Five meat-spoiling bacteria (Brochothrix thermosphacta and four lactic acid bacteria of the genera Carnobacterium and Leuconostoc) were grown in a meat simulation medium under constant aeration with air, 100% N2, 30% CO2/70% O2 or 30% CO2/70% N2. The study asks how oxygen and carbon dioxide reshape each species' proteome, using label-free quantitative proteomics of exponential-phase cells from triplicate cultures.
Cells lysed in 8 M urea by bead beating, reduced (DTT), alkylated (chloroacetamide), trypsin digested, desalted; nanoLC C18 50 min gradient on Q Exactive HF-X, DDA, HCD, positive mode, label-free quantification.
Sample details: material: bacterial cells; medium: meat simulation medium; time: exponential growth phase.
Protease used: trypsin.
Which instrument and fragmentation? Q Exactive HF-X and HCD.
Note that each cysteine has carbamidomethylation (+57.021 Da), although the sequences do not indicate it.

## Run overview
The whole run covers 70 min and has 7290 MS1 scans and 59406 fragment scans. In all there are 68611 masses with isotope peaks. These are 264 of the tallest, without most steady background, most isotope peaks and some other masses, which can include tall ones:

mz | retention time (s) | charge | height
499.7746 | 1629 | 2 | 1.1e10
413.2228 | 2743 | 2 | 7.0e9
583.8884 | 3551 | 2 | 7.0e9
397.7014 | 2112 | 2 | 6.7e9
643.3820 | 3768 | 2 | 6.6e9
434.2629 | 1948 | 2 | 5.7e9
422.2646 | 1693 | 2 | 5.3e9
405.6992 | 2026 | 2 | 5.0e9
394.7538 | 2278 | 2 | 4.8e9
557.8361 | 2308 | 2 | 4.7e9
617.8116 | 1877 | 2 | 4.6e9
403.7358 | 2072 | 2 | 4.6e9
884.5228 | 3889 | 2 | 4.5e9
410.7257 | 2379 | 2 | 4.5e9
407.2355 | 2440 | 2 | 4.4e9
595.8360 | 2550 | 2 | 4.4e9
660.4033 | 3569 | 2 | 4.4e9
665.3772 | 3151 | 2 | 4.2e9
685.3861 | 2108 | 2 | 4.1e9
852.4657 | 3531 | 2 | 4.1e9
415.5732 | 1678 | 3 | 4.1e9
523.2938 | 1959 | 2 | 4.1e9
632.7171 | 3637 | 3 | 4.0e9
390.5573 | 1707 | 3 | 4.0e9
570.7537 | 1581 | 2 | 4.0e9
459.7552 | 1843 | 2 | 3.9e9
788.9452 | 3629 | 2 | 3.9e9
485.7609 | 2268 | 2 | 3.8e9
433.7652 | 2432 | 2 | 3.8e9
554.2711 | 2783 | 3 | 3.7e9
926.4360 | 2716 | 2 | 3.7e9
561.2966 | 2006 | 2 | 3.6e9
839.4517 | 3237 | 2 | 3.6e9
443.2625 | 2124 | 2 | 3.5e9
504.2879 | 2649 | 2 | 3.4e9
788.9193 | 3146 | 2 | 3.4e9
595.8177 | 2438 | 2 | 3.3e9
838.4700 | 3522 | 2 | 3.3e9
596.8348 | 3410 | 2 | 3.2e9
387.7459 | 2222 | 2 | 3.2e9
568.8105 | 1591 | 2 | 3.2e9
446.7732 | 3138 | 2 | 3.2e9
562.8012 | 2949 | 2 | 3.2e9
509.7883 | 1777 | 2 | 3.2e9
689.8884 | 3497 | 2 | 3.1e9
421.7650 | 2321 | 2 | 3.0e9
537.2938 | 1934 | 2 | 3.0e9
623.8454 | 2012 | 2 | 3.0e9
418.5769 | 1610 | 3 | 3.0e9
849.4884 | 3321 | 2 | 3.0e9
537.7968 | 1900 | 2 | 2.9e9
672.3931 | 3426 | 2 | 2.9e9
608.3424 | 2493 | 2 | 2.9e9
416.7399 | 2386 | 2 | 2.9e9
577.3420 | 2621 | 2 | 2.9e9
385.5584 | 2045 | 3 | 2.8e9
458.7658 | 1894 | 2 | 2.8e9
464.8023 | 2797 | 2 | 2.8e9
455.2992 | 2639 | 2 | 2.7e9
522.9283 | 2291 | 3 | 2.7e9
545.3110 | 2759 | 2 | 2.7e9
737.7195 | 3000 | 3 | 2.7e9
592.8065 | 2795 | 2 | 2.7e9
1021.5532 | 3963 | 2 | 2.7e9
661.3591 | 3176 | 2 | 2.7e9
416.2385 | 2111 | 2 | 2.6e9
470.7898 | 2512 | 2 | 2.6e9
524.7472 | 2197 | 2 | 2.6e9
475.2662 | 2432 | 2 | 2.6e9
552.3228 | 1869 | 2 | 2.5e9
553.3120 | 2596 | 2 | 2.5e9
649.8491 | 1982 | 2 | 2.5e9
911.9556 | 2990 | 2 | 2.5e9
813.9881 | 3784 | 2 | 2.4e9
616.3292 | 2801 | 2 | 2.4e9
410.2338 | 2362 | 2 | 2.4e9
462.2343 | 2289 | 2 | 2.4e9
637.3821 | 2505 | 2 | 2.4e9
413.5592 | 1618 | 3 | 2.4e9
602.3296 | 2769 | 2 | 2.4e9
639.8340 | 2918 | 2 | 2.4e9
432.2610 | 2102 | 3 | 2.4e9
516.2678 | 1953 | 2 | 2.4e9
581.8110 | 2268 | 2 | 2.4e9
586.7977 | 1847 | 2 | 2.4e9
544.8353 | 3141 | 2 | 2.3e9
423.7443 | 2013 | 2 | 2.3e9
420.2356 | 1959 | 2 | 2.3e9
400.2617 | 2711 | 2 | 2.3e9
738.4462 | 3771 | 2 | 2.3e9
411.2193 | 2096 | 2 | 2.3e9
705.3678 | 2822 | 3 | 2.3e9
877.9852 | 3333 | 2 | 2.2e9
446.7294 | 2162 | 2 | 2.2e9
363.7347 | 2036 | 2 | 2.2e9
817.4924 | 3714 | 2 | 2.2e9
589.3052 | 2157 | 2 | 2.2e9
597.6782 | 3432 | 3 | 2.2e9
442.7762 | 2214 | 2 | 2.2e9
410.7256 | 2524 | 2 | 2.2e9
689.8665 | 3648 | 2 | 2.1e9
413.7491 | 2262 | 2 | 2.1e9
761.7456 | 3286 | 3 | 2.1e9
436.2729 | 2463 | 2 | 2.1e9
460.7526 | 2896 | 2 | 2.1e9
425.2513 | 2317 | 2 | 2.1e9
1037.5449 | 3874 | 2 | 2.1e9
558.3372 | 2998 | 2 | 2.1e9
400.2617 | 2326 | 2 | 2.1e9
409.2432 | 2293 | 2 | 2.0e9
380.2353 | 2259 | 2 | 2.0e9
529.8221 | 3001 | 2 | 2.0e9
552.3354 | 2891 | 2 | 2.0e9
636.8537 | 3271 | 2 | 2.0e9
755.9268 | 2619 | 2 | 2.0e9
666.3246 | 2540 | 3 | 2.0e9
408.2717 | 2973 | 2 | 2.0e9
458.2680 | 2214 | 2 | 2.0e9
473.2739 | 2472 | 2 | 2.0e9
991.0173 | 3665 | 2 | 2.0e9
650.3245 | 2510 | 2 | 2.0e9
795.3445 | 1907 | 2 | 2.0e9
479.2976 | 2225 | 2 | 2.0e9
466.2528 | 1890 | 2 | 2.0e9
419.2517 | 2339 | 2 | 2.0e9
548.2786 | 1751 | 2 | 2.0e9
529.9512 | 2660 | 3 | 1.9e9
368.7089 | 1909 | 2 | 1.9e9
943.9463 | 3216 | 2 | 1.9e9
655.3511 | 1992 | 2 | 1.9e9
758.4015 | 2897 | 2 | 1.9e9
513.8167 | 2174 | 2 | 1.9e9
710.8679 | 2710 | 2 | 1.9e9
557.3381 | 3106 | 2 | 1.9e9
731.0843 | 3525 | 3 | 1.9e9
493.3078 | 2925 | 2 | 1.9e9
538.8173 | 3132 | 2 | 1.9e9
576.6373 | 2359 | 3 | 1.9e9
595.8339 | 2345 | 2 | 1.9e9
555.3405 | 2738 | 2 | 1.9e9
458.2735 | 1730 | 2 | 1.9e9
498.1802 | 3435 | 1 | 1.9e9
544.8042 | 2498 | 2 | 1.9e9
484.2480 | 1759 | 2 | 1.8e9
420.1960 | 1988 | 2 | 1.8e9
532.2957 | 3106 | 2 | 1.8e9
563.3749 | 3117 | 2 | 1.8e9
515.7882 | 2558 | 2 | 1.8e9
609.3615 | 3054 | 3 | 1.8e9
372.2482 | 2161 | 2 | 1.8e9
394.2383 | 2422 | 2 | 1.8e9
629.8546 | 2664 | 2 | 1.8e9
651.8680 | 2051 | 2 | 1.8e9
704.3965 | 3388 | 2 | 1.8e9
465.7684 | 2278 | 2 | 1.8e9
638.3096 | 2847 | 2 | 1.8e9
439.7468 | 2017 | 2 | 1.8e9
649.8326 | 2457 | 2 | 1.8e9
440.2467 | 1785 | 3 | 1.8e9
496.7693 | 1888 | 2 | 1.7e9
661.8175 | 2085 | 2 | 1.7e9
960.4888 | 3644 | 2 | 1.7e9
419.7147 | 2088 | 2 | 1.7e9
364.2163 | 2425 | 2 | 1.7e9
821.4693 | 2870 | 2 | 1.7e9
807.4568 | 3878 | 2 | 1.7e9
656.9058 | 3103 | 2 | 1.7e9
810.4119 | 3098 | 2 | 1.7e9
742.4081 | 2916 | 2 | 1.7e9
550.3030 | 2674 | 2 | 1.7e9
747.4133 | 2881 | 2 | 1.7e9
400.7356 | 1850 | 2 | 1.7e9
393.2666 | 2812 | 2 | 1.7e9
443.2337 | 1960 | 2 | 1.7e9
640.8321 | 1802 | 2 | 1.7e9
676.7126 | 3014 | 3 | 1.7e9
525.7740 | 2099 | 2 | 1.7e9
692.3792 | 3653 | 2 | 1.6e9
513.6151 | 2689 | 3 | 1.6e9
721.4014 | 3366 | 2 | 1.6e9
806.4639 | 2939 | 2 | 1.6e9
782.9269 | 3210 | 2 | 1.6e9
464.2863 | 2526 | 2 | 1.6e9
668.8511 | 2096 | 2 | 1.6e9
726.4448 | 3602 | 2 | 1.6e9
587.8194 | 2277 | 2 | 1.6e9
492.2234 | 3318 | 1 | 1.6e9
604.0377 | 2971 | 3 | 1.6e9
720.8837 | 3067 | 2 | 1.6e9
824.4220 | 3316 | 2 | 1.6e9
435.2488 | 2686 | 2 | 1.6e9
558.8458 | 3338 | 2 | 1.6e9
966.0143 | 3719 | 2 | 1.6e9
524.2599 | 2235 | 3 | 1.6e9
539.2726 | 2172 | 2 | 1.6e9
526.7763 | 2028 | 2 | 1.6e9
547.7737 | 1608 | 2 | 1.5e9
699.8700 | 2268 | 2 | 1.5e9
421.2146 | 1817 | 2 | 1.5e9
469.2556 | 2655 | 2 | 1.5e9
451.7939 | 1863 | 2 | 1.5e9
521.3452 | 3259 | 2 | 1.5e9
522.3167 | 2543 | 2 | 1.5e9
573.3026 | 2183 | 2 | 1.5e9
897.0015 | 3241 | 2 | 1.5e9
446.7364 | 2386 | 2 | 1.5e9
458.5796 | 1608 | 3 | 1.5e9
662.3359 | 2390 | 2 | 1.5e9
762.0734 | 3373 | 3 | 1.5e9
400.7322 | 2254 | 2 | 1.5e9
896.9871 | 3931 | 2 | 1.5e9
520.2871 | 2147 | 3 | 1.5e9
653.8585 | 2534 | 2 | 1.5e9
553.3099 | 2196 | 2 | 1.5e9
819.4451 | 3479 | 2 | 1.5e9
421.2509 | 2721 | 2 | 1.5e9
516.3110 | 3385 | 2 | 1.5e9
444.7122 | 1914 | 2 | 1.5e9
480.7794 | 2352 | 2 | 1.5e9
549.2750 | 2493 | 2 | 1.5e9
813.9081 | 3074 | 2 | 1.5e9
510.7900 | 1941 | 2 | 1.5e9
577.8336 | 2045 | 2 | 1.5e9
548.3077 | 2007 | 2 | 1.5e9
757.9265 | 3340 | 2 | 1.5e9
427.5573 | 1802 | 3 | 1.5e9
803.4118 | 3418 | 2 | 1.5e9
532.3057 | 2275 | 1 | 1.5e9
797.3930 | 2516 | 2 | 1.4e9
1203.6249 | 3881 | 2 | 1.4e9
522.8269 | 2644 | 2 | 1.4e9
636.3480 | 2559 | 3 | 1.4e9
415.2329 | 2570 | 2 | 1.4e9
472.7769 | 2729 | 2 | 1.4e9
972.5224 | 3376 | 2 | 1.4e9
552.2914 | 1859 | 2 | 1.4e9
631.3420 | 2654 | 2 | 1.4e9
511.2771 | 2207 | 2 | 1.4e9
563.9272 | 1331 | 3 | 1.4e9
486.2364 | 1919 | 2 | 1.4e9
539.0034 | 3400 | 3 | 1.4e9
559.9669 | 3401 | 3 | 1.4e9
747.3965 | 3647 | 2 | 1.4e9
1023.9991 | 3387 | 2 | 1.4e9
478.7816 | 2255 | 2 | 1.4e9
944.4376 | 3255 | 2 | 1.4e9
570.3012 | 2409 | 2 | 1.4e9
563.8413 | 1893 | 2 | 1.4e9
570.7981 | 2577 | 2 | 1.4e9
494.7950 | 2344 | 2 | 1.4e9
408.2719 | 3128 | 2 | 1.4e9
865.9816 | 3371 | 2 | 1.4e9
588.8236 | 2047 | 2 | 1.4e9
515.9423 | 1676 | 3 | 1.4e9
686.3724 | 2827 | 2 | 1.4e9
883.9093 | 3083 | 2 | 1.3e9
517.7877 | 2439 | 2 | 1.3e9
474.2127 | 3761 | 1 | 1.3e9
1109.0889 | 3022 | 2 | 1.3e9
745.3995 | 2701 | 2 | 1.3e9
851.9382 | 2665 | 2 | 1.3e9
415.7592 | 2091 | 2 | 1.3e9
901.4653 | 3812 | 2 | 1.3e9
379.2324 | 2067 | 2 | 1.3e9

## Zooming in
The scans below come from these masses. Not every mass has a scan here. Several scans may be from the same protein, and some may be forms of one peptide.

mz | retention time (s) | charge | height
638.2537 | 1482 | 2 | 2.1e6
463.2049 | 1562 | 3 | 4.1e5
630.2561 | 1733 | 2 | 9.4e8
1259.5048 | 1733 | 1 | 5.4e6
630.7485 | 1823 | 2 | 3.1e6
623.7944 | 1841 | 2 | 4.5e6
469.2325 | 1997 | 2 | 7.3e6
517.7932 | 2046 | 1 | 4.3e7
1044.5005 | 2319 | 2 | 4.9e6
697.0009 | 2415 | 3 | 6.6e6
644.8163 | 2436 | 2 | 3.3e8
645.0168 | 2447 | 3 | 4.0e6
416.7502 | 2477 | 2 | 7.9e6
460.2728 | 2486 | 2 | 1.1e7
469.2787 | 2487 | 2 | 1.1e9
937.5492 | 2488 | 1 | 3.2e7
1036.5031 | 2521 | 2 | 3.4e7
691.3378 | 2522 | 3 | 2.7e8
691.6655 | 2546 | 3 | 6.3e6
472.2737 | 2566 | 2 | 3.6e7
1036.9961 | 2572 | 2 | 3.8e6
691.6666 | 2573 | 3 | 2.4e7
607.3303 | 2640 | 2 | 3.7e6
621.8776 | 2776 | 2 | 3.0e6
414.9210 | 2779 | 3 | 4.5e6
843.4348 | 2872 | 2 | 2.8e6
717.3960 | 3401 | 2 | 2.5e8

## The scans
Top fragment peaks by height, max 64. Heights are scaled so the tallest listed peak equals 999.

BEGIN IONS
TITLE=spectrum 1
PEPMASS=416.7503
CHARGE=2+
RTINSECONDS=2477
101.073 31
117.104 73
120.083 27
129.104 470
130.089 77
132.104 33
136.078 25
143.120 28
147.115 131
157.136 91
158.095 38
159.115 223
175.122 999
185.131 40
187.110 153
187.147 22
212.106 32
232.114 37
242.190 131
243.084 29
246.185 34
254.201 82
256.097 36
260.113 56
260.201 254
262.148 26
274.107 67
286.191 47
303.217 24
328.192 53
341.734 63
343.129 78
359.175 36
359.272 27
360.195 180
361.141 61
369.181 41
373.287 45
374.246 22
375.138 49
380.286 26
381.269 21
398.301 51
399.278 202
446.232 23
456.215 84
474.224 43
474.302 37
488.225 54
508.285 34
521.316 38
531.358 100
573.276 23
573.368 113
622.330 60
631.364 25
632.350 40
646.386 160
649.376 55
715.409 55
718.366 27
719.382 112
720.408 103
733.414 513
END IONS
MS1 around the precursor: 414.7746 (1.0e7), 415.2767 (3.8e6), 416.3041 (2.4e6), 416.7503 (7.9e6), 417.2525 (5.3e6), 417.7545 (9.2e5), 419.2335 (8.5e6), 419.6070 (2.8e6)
Annotated peaks:
147.115,y1
260.201,y2
373.287,y3
531.358,y5
646.386,y6
733.414,y7
187.110,b2
129.104,y1-H2O
130.089,y1-NH3
242.190,y2-H2O
715.409,y7-H2O
159.115,a2
256.097,internal-DGT-H2O
274.107,internal-DGT
361.141,internal-SDGT
Match: VSDGTIIK
Match probability: 95%

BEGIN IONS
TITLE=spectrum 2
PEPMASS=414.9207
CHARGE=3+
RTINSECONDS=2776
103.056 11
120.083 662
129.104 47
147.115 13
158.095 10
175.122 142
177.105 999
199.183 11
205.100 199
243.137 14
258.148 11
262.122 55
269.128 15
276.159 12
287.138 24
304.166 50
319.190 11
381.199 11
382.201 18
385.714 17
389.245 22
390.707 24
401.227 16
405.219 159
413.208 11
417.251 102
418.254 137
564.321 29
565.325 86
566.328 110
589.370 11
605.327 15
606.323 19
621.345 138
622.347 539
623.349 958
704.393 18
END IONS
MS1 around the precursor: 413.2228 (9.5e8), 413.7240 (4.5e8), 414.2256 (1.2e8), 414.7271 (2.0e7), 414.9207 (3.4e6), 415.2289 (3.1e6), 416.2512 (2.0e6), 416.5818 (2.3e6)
Annotated peaks:
147.115,y1
276.159,y2
389.245,y3
589.370,y5
704.393,y6
129.104,y1-H2O
258.148,y2-H2O
319.190,b6-NH3(2+)
Match: IKPSIDSLLEK
Match probability: 90%

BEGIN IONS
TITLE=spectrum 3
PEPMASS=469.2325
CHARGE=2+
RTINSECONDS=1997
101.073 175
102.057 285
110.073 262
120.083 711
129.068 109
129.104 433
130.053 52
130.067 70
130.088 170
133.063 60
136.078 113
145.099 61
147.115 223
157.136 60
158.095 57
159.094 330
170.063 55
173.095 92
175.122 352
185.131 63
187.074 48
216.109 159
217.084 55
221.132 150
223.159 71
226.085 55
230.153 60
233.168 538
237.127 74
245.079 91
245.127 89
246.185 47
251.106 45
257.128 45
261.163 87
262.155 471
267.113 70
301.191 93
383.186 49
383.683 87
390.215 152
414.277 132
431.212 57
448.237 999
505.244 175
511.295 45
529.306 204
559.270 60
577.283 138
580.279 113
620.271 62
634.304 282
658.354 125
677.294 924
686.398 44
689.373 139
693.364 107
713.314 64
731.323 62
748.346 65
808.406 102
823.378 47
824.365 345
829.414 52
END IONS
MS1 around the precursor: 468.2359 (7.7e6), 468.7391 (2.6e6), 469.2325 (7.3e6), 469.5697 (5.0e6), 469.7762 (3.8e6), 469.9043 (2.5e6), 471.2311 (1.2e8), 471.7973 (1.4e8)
Annotated peaks:
175.122,y1
262.155,y2
390.215,y3
505.244,y4
620.271,y5
677.294,y6
824.365,y7
261.163,b2
158.095,y1-NH3
245.127,y2-NH3
233.168,a2
101.073,Imm-Q
120.083,Imm-F
Match: LFGDDQSR
Match probability: 90%

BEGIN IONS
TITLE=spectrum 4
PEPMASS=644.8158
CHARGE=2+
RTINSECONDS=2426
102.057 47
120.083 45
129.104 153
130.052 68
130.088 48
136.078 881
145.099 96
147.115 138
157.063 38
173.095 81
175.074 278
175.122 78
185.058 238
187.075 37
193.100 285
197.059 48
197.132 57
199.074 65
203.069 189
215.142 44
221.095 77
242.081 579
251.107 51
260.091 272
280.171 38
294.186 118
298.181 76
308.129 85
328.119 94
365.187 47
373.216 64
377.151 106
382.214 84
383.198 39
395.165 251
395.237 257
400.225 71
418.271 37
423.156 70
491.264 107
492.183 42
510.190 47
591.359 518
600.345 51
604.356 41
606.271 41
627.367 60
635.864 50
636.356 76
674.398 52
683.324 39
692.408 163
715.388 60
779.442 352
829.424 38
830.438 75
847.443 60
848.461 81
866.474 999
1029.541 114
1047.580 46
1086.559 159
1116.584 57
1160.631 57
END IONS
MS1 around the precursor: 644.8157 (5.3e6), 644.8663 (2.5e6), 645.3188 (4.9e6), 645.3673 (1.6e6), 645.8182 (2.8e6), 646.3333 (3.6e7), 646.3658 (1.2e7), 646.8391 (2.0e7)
Annotated peaks:
147.115,y1
294.186,y2
395.237,y3
591.359,y5
692.408,y6
779.442,y7
866.474,y8
1029.541,y9
1086.559,y10
203.069,b2
260.091,b3
423.156,b4
510.190,b5
129.104,y1-H2O
130.088,y1-NH3
674.398,y6-H2O
848.461,y8-H2O
185.058,b2-H2O
242.081,b3-H2O
492.183,b5-H2O
175.074,a2
395.165,a4
193.100,internal-GY-CO
197.132,internal-PV
221.095,internal-GY
251.107,internal-YS
280.171,internal-TPV-H2O
298.181,internal-TPV
308.129,internal-SGY
120.083,Imm-F
136.078,Imm-Y
Match: DSGYSSTPVTFK
Match probability: 99%

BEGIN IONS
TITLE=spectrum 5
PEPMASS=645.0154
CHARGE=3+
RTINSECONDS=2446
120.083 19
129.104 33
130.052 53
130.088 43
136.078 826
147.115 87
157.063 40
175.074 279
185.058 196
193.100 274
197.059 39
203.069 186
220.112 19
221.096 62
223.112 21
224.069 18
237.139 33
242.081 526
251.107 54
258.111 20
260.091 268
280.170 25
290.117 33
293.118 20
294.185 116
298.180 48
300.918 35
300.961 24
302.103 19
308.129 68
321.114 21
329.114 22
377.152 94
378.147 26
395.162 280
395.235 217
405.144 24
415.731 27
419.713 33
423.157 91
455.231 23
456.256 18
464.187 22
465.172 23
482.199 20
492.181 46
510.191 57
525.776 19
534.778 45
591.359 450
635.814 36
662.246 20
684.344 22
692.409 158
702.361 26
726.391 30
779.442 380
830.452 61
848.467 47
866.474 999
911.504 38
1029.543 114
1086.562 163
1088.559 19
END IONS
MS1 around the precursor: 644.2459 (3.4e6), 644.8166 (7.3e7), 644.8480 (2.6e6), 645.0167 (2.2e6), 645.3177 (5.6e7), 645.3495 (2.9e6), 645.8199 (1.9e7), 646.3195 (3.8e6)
Annotated peaks:
147.115,y1
294.185,y2
395.235,y3
591.359,y5
692.409,y6
779.442,y7
866.474,y8
1029.543,y9
1086.562,y10
129.104,y1-H2O
130.088,y1-NH3
848.467,y8-H2O
534.778,y10-H2O(2+)
635.814,y12-H2O(2+)
157.063,internal-SS-H2O
175.074,internal-SS
185.058,internal-DS-H2O
193.100,internal-GY-CO
203.069,internal-DS
221.096,internal-GY
223.112,internal-YS-CO
242.081,internal-DSG-H2O
251.107,internal-YS
260.091,internal-DSG
280.170,internal-TPV-H2O
290.117,internal-SGY-H2O
298.180,internal-TPV
308.129,internal-SGY
395.162,internal-SGYS
423.157,internal-DSGY
120.083,Imm-F
136.078,Imm-Y
Match: ALAFLKDSGYSSTPVTFK selected as M+1
Match probability: 99%

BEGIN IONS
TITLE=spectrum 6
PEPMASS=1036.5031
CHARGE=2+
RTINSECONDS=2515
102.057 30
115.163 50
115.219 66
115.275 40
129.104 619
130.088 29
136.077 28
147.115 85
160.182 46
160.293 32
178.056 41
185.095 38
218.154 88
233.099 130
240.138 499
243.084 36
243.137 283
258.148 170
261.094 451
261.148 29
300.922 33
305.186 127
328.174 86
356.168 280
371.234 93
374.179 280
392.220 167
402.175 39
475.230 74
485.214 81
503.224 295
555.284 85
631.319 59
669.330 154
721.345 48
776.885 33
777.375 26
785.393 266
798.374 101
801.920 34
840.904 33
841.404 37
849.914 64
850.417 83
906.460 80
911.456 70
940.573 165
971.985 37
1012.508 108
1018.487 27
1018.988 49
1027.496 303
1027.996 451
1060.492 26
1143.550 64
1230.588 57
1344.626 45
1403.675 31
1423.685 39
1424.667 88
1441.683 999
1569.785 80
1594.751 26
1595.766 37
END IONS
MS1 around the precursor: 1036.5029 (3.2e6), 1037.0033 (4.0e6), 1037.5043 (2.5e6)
Annotated peaks:
147.115,y1
218.154,y2
305.186,y3
392.220,y4
555.284,y5
669.330,y6
798.374,y7
911.456,y8
1012.508,y9
1143.550,y10
1230.588,y11
1344.626,y12
1441.683,y13
721.345,y13(2+)
1569.785,y14
785.393,y14(2+)
849.914,y15(2+)
906.460,y16(2+)
971.985,y17(2+)
261.094,b2
374.179,b3
503.224,b4
631.319,b5
1060.492,b9
1403.675,b12
129.104,y1-H2O
130.088,y1-NH3
1423.685,y13-H2O
1424.667,y13-NH3
776.885,y14-NH3(2+)
840.904,y15-H2O(2+)
841.404,y15-NH3(2+)
243.084,b2-H2O
356.168,b3-H2O
485.214,b4-H2O
102.057,a1
233.099,a2
475.230,a4
1027.496,prec-H2O(2+)
1027.996,prec-NH3(2+)
240.138,internal-EK-H2O
243.137,internal-LE
258.148,internal-EK
371.234,internal-LEK
136.077,Imm-Y
850.417,y15(2+)+i
Match: EMLEKPNSMTLENYSSAK
Match probability: 99%

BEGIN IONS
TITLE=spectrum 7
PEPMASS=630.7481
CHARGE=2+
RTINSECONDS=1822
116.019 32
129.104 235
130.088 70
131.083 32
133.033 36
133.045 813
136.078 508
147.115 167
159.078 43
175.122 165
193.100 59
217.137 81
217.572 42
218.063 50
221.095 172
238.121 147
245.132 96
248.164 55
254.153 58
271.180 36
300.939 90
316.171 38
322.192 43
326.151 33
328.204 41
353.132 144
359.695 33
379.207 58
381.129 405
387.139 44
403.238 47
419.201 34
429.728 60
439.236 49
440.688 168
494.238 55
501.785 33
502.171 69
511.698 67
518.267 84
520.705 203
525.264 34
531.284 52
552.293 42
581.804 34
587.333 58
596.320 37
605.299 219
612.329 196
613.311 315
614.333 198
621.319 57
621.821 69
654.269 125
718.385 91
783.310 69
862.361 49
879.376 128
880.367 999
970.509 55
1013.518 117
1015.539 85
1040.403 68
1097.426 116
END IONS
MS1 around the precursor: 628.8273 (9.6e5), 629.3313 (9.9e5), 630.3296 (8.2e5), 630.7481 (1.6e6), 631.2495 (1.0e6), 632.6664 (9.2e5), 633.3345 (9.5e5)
Annotated peaks:
147.115,y1
248.164,y2
379.207,y3
494.238,y4
654.269,y5
783.310,y6
880.367,y7
440.688,y7(2+)
1040.403,y8
520.705,y8(2+)
1097.426,y9
221.095,b2
381.129,b3
129.104,y1-H2O
130.088,y1-NH3
862.361,y7-H2O
511.698,y8-H2O(2+)
193.100,a2
353.132,a3
218.063,internal-GC
387.139,internal-CPQ(deam)
502.171,internal-PQ(deam)CD
133.045,Imm-C(cam)
136.078,Imm-Y
Match: YGCPQ(deam)CDMTK
Match probability: 99%

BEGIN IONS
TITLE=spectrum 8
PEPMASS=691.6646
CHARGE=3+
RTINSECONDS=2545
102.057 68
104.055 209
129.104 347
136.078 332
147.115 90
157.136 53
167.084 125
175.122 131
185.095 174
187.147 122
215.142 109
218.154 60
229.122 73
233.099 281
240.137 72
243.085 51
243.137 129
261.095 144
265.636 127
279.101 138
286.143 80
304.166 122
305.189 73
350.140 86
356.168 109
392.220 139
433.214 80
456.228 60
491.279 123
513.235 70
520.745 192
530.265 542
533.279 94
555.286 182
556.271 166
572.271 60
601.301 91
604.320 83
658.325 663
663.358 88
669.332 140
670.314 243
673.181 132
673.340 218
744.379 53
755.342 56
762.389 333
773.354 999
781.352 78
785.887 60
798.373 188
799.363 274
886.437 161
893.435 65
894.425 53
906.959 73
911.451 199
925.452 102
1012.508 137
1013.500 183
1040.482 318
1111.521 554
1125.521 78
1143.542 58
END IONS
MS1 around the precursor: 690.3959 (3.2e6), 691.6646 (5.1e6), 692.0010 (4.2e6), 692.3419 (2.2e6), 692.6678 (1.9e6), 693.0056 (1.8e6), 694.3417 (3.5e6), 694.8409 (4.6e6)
Against scan 6, this peptide measures about 0.98 Da heavier. Recurring here: scan 6's y3, y4, y5, y6, y7, y8, y9 and y10. Moved by the same mass, divided by the ion's charge: that scan's y14(2+) to 785.887, y16(2+) to 906.959.
Annotated peaks:
147.115,y1
218.154,y2
305.189,y3
392.220,y4
555.286,y5
669.332,y6
798.373,y7
911.451,y8
456.228,y8(2+)
1012.508,y9
1143.542,y10
785.887,y14(2+)
906.959,y16(2+)
261.095,b2
129.104,y1-H2O
781.352,y7-NH3
894.425,y8-NH3
243.085,b2-H2O
356.168,b3-H2O
102.057,a1
233.099,a2
433.214,internal-SMTL
104.055,Imm-M
136.078,Imm-Y
Match: EMLEKPN(deam)SMTLENYSSAK
Match probability: 55%
Next best: EMLEKPNSMTLEN(deam)YSSAK (35%)
Positional isomers that this scan does not fully resolve.

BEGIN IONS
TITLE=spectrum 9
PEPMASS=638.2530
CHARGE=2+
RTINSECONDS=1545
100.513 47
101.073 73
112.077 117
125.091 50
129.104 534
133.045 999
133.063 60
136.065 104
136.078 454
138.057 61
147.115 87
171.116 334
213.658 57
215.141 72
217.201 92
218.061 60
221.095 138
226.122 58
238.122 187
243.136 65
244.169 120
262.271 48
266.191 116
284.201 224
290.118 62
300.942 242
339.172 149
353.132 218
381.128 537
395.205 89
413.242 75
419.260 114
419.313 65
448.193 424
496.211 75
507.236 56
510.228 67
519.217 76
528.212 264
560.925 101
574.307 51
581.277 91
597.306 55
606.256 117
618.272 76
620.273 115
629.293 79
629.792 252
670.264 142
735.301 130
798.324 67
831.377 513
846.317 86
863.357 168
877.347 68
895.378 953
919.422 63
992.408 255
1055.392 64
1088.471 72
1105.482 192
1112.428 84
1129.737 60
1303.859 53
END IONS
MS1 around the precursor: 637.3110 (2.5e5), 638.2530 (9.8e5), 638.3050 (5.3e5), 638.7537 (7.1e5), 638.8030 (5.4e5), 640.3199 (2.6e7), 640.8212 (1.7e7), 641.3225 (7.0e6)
Relative to scan 7, this peptide measures about 15.01 Da heavier. Recurring here: scan 7's b2, b3 and y1. Shifted by that mass, divided by the ion's charge: scan 7's y6 to 798.324, y7 to 895.378, y7(2+) to 448.193, y8(2+) to 528.212, y9 to 1112.428.
Annotated peaks:
147.115,y1
395.205,y3
510.228,y4
670.264,y5
798.324,y6
895.378,y7
448.193,y7(2+)
528.212,y8(2+)
1112.428,y9
221.095,b2
381.128,b3
129.104,y1-H2O
831.377,y7-CH4SO
496.211,y8-CH4SO(2+)
353.132,a3
606.256,prec-CH4SO(2+)
101.073,Imm-Q
133.045,Imm-C(cam)
136.078,Imm-Y
Match: YGCPQCDM(ox)TK
Match probability: 99%

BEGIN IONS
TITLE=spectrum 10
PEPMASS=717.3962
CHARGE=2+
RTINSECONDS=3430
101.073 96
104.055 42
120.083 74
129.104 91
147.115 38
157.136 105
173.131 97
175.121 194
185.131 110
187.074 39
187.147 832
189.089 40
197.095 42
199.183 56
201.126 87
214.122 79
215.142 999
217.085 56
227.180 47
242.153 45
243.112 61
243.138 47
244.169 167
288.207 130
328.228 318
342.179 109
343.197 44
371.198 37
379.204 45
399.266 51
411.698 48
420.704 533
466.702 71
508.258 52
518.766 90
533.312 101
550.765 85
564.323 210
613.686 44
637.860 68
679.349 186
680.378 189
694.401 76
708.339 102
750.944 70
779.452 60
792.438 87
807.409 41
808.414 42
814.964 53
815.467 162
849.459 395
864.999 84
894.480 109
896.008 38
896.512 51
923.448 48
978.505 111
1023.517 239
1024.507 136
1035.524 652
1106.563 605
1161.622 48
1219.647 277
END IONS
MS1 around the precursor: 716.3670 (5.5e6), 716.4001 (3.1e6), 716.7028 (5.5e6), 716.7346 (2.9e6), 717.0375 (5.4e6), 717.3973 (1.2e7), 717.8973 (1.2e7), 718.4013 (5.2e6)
Annotated peaks:
175.121,y1
288.207,y2
564.323,y4
679.349,y5
792.438,y6
849.459,y7
978.505,y8
1035.524,y9
1106.563,y10
1219.647,y11
215.142,b2
328.228,b3
399.266,b4
187.147,a2
157.136,internal-LA-CO
185.131,internal-LA
187.074,internal-GE
199.183,internal-LL-CO
227.180,internal-LL
242.153,internal-LAG
243.138,internal-EI
371.198,internal-LAGE
120.083,Imm-F
Match: TLLAGEGIDFEIR
Match probability: 99%

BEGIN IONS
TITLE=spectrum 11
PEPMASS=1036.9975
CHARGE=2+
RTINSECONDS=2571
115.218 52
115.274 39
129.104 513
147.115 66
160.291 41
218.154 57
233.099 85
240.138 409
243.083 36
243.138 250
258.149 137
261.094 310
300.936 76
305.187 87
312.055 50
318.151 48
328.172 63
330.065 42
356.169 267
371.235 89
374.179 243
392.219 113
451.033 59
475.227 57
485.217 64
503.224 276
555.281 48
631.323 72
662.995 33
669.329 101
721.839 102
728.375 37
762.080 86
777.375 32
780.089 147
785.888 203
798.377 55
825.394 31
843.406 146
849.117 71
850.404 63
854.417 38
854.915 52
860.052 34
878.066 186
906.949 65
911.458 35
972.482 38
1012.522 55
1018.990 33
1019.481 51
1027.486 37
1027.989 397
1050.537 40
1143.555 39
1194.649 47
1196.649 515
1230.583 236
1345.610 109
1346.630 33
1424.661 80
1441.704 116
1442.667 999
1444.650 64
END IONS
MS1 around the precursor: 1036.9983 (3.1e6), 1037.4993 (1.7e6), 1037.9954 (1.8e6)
Against scan 6, the neutral mass is about 0.99 Da heavier. Recurring here: scan 6's y4, y5, y6, y7, y8, y9, y10 and y11. Shifted by that mass, divided by the ion's charge: scan 6's y12 to 1345.610, y13 to 1442.667, y13(2+) to 721.839, y14(2+) to 785.888, y15(2+) to 850.404.
Annotated peaks:
147.115,y1
218.154,y2
305.187,y3
392.219,y4
555.281,y5
669.329,y6
798.377,y7
911.458,y8
1012.522,y9
1143.555,y10
1230.583,y11
1345.610,y12
1442.667,y13
721.839,y13(2+)
785.888,y14(2+)
850.404,y15(2+)
906.949,y16(2+)
972.482,y17(2+)
261.094,b2
374.179,b3
503.224,b4
631.323,b5
728.375,b6
843.406,b7
129.104,y1-H2O
1424.661,y13-H2O
777.375,y14-NH3(2+)
243.083,b2-H2O
356.169,b3-H2O
485.217,b4-H2O
825.394,b7-H2O
233.099,a2
475.227,a4
1027.989,prec-H2O(2+)
240.138,internal-EK-H2O
243.138,internal-LE
258.149,internal-EK
371.235,internal-LEK
Match: EMLEKPN(deam)SMTLENYSSAK
Match probability: 99%

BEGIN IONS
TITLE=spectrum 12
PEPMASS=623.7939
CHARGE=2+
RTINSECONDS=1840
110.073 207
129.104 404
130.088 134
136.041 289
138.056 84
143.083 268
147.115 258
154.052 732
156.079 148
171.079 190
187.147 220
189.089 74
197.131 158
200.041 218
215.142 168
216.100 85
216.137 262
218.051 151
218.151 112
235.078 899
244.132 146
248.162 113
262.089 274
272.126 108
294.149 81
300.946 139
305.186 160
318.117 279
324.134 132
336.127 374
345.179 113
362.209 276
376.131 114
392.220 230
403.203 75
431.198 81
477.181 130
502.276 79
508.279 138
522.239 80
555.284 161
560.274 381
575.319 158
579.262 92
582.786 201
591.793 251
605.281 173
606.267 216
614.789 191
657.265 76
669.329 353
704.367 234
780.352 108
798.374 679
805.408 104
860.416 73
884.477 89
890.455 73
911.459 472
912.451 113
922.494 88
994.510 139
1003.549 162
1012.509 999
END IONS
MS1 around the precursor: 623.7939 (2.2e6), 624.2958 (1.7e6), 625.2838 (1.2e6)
Compared with scan 6, the neutral mass is about 825.42 Da lighter. Recurring here: scan 6's y2, y3, y4, y5, y6, y7, y8 and y9. Shifted by that mass: scan 6's b9 to 235.078 (b2 here).
Annotated peaks:
147.115,y1
218.151,y2
305.186,y3
392.220,y4
555.284,y5
669.329,y6
798.374,y7
911.459,y8
1012.509,y9
235.078,b2
336.127,b3
129.104,y1-H2O
130.088,y1-NH3
171.079,b2-CH4SO
272.126,b3-CH4SO
318.117,b3-H2O
431.198,b4-H2O
591.793,prec-CH4SO(2+)
614.789,prec-H2O(2+)
Match: SM(ox)TLENYSSAK
Match probability: 99%

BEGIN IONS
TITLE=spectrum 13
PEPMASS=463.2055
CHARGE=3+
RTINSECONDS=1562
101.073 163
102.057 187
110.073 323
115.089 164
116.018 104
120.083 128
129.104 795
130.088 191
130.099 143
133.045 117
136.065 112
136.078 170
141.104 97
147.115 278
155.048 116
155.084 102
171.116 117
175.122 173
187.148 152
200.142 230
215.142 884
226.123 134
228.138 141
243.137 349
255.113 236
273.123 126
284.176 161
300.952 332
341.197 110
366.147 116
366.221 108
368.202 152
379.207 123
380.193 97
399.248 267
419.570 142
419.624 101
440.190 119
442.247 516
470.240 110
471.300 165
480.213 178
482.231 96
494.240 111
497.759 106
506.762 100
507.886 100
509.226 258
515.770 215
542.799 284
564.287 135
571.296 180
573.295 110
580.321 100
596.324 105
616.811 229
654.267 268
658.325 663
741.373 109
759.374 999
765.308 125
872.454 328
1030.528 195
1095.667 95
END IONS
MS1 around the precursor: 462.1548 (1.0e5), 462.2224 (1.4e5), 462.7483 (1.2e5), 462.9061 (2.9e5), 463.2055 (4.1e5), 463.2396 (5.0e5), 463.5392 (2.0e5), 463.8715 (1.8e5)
Relative to scan 7, this peptide measures about 127.11 Da heavier. Recurring here: that scan's y1, y3, y4 and y5.
Annotated peaks:
147.115,y1
379.207,y3
494.240,y4
654.267,y5
440.190,y7(2+)
509.226,b4
255.113,b4(2+)
129.104,y1-H2O
130.088,y1-NH3
765.308,y6-NH3
101.073,Imm-Q
133.045,Imm-C(cam)
136.078,Imm-Y
Match: KYGCPQCDMTK
Match probability: 75%
Next best: something else (25%)

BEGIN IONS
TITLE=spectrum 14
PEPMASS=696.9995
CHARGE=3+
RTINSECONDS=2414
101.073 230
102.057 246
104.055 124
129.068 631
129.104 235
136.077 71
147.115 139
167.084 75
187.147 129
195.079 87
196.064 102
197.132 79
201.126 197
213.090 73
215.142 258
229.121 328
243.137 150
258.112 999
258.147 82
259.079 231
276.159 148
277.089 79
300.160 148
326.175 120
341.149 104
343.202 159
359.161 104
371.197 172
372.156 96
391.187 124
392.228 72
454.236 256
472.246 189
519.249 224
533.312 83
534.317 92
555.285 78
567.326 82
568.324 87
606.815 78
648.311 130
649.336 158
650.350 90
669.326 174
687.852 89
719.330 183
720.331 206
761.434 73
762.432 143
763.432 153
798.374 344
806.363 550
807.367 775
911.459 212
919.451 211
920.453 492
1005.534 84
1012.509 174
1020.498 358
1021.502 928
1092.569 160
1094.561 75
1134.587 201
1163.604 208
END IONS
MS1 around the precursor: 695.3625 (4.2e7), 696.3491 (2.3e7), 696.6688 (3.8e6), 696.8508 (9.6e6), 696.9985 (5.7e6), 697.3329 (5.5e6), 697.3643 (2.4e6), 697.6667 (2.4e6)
Annotated peaks:
147.115,y1
555.285,y5
669.326,y6
798.374,y7
911.459,y8
1012.509,y9
277.089,b2
129.104,y1-H2O
201.126,y2-NH3
213.090,b2-CH4SO
259.079,b2-H2O
326.175,b3-CH4SO
102.057,a1
104.055,Imm-M
136.077,Imm-Y
Match: EM(ox)LEKPN(deam)SMTLENYSSAK
Match probability: 50%
Next best: EM(ox)LEKPNSMTLENYSSAK selected as M+1 (25%); something else (25%)
Deamidation and a 13C precursor both add about 1 Da.

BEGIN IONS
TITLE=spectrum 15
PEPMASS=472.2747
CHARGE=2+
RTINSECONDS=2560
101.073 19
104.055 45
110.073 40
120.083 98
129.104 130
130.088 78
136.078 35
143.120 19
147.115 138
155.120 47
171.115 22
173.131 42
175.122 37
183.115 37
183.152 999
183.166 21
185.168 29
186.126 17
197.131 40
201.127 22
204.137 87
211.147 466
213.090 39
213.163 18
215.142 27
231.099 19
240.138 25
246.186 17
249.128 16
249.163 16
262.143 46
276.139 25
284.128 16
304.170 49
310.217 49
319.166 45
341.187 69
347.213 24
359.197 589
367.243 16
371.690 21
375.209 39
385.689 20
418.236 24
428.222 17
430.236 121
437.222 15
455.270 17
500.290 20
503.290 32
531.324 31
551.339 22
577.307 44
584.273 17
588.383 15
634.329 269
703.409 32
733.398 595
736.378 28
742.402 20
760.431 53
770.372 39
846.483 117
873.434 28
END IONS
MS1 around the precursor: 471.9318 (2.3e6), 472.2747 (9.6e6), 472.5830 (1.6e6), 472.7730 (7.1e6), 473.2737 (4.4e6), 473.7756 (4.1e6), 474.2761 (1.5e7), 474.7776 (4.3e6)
Annotated peaks:
147.115,y1
262.143,y2
359.197,y3
430.236,y4
577.307,y5
634.329,y6
733.398,y7
846.483,y8
211.147,b2
310.217,b3
367.243,b4
129.104,y1-H2O
130.088,y1-NH3
341.187,y3-H2O
183.152,a2
185.168,internal-IV-CO
213.090,internal-PD
213.163,internal-IV
276.139,internal-GFA
284.128,internal-APD
304.170,internal-VGF
375.209,internal-VGFA
120.083,Imm-F
Match: PIVGFAPDK
Match probability: 99%

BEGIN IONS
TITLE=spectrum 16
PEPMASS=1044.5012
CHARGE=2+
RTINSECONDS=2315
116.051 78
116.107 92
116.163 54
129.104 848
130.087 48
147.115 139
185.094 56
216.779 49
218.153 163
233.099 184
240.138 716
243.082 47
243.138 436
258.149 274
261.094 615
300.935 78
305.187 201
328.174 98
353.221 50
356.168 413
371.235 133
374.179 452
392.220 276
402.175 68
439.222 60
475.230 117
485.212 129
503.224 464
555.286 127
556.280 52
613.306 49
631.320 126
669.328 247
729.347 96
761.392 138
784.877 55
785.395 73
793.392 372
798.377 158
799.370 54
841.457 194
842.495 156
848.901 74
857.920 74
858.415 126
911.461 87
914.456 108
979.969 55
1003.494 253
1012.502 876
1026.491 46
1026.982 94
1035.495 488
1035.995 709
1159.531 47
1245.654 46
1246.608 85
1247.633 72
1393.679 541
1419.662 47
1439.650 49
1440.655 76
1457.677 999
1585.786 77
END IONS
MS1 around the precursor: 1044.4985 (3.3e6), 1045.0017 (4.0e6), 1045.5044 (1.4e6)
Against scan 6, this peptide measures about 16.00 Da heavier. The peaks in common include scan 6's y2, y3, y4, y5, y6, y7, y8 and y9. Shifted by that mass, divided by the ion's charge: scan 6's b12 to 1419.662, y13 to 1457.677, y13(2+) to 729.347, y14 to 1585.786, y14(2+) to 793.392.
Annotated peaks:
147.115,y1
218.153,y2
305.187,y3
392.220,y4
555.286,y5
669.328,y6
798.377,y7
911.461,y8
1012.502,y9
1457.677,y13
729.347,y13(2+)
1585.786,y14
793.392,y14(2+)
857.920,y15(2+)
914.456,y16(2+)
979.969,y17(2+)
261.094,b2
374.179,b3
503.224,b4
631.320,b5
1419.662,b12
129.104,y1-H2O
130.087,y1-NH3
1393.679,y13-CH4SO
1440.655,y13-NH3
761.392,y14-CH4SO(2+)
784.877,y14-NH3(2+)
848.901,y15-H2O(2+)
243.082,b2-H2O
356.168,b3-H2O
485.212,b4-H2O
613.306,b5-H2O
233.099,a2
475.230,a4
1035.495,prec-H2O(2+)
1035.995,prec-NH3(2+)
240.138,internal-EK-H2O
243.138,internal-LE
258.149,internal-EK
353.221,internal-LEK-H2O
371.235,internal-LEK
858.415,y15(2+)+i
Match: EMLEKPNSM(ox)TLENYSSAK
Match probability: 99%

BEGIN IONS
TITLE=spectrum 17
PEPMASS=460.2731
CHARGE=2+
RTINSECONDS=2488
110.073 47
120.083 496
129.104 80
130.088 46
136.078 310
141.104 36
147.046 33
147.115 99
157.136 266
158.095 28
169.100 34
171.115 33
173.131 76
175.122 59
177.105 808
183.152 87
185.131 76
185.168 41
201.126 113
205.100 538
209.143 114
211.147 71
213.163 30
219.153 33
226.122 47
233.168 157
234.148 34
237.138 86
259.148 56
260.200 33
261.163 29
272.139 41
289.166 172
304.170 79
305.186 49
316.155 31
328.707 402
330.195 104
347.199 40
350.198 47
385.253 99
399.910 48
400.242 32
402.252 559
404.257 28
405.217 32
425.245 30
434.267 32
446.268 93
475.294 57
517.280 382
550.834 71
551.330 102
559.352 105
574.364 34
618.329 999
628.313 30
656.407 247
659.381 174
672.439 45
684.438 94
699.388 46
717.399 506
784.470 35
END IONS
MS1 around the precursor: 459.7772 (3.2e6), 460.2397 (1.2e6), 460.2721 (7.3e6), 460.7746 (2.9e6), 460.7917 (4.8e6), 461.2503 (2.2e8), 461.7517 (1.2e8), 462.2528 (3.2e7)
Annotated peaks:
147.115,y1
234.148,y2
305.186,y3
404.257,y4
475.294,y5
574.364,y6
129.104,y1-H2O
130.088,y1-NH3
205.100,a2
136.078,Imm-Y
Match: YS(-h2o)LVAVASK
Match probability: 40%
Next best: something else (60%)

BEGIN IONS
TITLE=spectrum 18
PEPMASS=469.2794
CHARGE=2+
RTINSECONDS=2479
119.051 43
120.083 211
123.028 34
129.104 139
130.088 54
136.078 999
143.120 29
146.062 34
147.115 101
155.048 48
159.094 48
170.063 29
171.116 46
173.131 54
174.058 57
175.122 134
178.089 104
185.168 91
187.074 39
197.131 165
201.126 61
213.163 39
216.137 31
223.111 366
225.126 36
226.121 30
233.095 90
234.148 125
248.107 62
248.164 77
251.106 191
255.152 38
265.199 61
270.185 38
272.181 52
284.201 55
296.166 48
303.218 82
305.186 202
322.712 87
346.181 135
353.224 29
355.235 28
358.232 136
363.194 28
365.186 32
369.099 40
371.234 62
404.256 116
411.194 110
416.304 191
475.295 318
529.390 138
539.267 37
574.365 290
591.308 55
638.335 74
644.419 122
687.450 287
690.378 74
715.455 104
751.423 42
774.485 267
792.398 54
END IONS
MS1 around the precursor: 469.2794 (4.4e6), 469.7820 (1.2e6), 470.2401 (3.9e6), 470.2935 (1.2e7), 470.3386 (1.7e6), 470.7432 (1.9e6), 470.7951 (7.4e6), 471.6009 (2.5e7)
Annotated peaks:
147.115,y1
234.148,y2
305.186,y3
404.256,y4
475.295,y5
574.365,y6
687.450,y7
774.485,y8
251.106,b2
129.104,y1-H2O
130.088,y1-NH3
216.137,y2-H2O
233.095,b2-H2O
346.181,b3-H2O
223.111,a2
143.120,internal-VA-CO
171.116,internal-VA
173.131,internal-SL-CO
185.168,internal-LV-CO
201.126,internal-SL
213.163,internal-LV
270.185,internal-VAV
284.201,internal-LVA
371.234,internal-SLVA
136.078,Imm-Y
Match: YSLVAVASK
Match probability: 99%

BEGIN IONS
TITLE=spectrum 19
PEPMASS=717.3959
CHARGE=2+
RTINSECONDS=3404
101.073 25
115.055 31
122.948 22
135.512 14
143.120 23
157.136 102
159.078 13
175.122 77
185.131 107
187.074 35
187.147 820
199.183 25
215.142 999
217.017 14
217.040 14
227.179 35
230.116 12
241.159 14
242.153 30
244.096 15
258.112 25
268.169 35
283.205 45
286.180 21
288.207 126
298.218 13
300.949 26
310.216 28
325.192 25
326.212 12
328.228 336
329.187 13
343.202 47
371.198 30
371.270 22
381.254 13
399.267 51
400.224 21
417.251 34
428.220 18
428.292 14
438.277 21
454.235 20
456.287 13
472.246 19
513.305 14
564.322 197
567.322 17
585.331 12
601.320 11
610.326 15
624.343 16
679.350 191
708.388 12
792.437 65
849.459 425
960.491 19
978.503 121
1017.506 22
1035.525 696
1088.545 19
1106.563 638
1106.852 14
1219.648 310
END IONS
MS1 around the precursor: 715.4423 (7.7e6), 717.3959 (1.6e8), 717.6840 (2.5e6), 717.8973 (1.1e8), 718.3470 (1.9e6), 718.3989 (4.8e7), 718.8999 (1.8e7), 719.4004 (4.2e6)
Same precursor as scan 10 and at about the same time. Shared peaks include scan 10's y4, y5, y6, y7, y8, y9, y10 and y11.
Annotated peaks:
175.122,y1
288.207,y2
417.251,y3
564.322,y4
679.350,y5
792.437,y6
849.459,y7
978.503,y8
1035.525,y9
1106.563,y10
1219.648,y11
610.326,y11(2+)
215.142,b2
328.228,b3
399.267,b4
456.287,b5
585.331,b6
400.224,y3-NH3
960.491,y8-H2O
1017.506,y9-H2O
1088.545,y10-H2O
601.320,y11-H2O(2+)
310.216,b3-H2O
381.254,b4-H2O
438.277,b5-H2O
567.322,b6-H2O
624.343,b7-H2O
187.147,a2
371.270,a4
428.292,a5
708.388,prec-H2O(2+)
157.136,internal-LA-CO
159.078,internal-GE-CO
185.131,internal-LA
187.074,internal-GE
199.183,internal-LL-CO
227.179,internal-LL
242.153,internal-LAG
244.096,internal-GEG
258.112,internal-AGE
298.218,internal-LLA
371.198,internal-LAGE
Match: TLLAGEGIDFEIR
Match probability: 99%

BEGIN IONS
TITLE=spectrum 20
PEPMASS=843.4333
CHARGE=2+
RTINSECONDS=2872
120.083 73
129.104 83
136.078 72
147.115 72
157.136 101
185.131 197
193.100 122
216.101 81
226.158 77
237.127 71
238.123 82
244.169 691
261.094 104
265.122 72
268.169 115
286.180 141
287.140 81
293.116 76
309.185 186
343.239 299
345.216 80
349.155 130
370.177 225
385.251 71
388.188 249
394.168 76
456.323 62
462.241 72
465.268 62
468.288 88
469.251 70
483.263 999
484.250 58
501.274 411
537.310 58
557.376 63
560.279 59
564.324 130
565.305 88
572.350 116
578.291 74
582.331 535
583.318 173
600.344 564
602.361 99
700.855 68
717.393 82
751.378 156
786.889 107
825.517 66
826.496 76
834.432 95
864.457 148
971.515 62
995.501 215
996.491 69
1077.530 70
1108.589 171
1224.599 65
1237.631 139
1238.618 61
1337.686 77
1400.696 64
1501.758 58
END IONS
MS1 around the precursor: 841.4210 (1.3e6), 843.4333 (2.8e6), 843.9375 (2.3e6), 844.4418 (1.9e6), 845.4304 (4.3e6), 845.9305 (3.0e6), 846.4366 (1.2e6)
Annotated peaks:
147.115,y1
244.169,y2
345.216,y3
602.361,y5
717.393,y6
864.457,y7
995.501,y8
1108.589,y9
1237.631,y10
1400.696,y11
700.855,y11(2+)
1501.758,y12
751.378,y12(2+)
786.889,y13(2+)
185.131,b2
286.180,b3
578.291,b5
129.104,y1-H2O
226.158,y2-H2O
268.169,b3-H2O
560.279,b5-H2O
157.136,a2
834.432,prec-H2O(2+)
394.168,internal-TYE
120.083,Imm-F
136.078,Imm-Y
Match: IATYELMFDKETPK
Match probability: 90%

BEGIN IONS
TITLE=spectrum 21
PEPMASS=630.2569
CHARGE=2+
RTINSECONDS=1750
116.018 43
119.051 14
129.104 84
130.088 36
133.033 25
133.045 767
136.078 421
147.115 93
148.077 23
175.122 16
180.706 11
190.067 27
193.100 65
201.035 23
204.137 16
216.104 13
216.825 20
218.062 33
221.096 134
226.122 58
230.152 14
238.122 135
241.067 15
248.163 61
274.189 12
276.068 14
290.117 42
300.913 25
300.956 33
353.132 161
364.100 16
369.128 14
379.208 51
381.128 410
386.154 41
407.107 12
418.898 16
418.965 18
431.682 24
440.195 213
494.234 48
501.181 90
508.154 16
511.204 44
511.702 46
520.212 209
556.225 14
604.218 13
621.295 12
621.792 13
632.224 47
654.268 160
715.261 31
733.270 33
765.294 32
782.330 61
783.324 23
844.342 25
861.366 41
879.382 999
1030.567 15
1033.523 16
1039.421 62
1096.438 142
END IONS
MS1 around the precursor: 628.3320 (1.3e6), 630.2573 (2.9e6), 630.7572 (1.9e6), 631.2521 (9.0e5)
Compared with scan 7, the neutral mass is about 0.98 Da lighter. Shared peaks include scan 7's b2, b3, y1, y2, y3, y4 and y5. Moved by the same mass, divided by the ion's charge: scan 7's y6 to 782.330, y7 to 879.382, y7(2+) to 440.195, y8 to 1039.421, y8(2+) to 520.212.
Annotated peaks:
147.115,y1
248.163,y2
379.208,y3
494.234,y4
654.268,y5
782.330,y6
879.382,y7
440.195,y7(2+)
1039.421,y8
520.212,y8(2+)
1096.438,y9
221.096,b2
381.128,b3
129.104,y1-H2O
130.088,y1-NH3
230.152,y2-H2O
765.294,y6-NH3
861.366,y7-H2O
431.682,y7-NH3(2+)
511.204,y8-H2O(2+)
511.702,y8-NH3(2+)
193.100,a2
353.132,a3
190.067,internal-GC-CO
218.062,internal-GC
226.122,internal-PQ
276.068,internal-CD
386.154,internal-CPQ
501.181,internal-PQCD
632.224,internal-PQCDM
733.270,internal-PQCDMT
133.045,Imm-C(cam)
136.078,Imm-Y
Match: YGCPQCDMTK
Match probability: 99%

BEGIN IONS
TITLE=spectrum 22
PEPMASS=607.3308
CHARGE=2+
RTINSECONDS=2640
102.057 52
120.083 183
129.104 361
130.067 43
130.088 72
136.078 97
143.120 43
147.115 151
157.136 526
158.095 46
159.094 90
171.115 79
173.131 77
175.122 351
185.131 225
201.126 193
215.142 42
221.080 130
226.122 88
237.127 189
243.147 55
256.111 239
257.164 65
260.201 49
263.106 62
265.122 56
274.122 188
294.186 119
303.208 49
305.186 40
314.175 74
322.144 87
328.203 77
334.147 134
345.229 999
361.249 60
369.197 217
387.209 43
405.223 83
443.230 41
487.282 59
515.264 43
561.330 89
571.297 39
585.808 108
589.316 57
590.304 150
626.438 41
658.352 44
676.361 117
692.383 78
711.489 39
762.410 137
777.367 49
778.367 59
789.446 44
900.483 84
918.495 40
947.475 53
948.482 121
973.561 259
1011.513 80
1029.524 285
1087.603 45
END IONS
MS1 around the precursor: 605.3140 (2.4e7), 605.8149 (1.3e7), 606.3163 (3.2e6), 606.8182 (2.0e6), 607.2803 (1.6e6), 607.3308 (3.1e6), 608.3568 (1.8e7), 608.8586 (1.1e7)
Annotated peaks:
147.115,y1
260.201,y2
361.249,y3
561.330,y5
676.361,y6
789.446,y7
900.483,y8
1029.524,y9
515.264,y9(2+)
185.131,b2
314.175,b3
129.104,y1-H2O
130.088,y1-NH3
658.352,y6-H2O
1011.513,y9-H2O
157.136,a2
102.057,Imm-E
Match: ALEE(-h2o)IDAETLK
Match probability: 70%
Next best: ALE(-h2o)EIDAETLK (20%)
Positional isomers that this scan does not fully resolve.

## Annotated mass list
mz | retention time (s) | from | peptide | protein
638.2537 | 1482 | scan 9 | YGCPQCDM(ox)TK | NrdH-redoxin (A0A1D2L9A2)
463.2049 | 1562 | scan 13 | KYGCPQCDMTK (uncertain) | NrdH-redoxin (A0A1D2L9A2), if the peptide is right
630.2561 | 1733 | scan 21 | YGCPQCDMTK | NrdH-redoxin (A0A1D2L9A2)
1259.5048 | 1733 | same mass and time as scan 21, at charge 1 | YGCPQCDMTK | NrdH-redoxin (A0A1D2L9A2)
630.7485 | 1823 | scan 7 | YGCPQ(deam)CDMTK | NrdH-redoxin (A0A1D2L9A2)
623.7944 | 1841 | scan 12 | SM(ox)TLENYSSAK | rpoZ
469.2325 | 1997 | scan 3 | LFGDDQSR | nusB
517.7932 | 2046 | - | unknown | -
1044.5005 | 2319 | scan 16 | EMLEKPNSM(ox)TLENYSSAK | rpoZ
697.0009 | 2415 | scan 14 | EM(ox)LEKPN(deam)SMTLENYSSAK (only a guess) | rpoZ, if the peptide is right
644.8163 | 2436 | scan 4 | DSGYSSTPVTFK | NrdH-redoxin (A0A1D2L9A2)
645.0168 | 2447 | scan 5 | ALAFLKDSGYSSTPVTFK selected as M+1 | NrdH-redoxin (A0A1D2L9A2)
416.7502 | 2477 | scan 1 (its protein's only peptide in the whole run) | VSDGTIIK | WxL domain-containing protein (A0AAW9JS57) (rests on one peptide)
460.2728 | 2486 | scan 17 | YS(-h2o)LVAVASK (only a guess) | rpoZ, if the peptide is right
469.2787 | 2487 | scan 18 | YSLVAVASK | rpoZ
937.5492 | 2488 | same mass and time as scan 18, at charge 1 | YSLVAVASK | rpoZ
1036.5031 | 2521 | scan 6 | EMLEKPNSMTLENYSSAK | rpoZ
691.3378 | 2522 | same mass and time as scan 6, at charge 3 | EMLEKPNSMTLENYSSAK | rpoZ
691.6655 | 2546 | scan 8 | EMLEKPN(deam)SMTLENYSSAK (site uncertain) | rpoZ
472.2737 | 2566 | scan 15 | PIVGFAPDK | NrdH-redoxin (A0A1D2L9A2)
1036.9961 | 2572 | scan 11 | EMLEKPN(deam)SMTLENYSSAK | rpoZ
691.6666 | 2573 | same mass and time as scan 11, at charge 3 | EMLEKPN(deam)SMTLENYSSAK | rpoZ
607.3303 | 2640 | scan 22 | ALEE(-h2o)IDAETLK (site uncertain) | rpoZ
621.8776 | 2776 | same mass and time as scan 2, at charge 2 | IKPSIDSLLEK | rpoZ
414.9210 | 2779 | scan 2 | IKPSIDSLLEK | rpoZ
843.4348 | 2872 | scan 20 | IATYELMFDKETPK | nusB
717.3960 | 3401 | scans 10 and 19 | TLLAGEGIDFEIR | NrdH-redoxin (A0A1D2L9A2)

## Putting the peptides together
- Scans 2, 6, 8, 11, 12, 16, 18 and 22: 5 peptides of DNA-directed RNA polymerase subunit omega (rpoZ, A0A291KIU7). These scans cover residues 3-13, 18-26, 30-47 and 52-62 of its 71 residues. Scans 14 and 17 may belong here too.
- Scans 3 and 20: 2 peptides of Transcription antitermination protein NusB (nusB, A0A1D2K6T1). These scans cover residues 80-93 and 106-113 of its 127 residues.
- Scans 4, 5, 7, 9, 10, 15, 19 and 21: 5 peptides of NrdH-redoxin (BTBSAS_210026, A0A1D2L9A2). These scans cover residues 10-32, 40-57 and 62-70 of its 76 residues. Scan 13 may belong here too.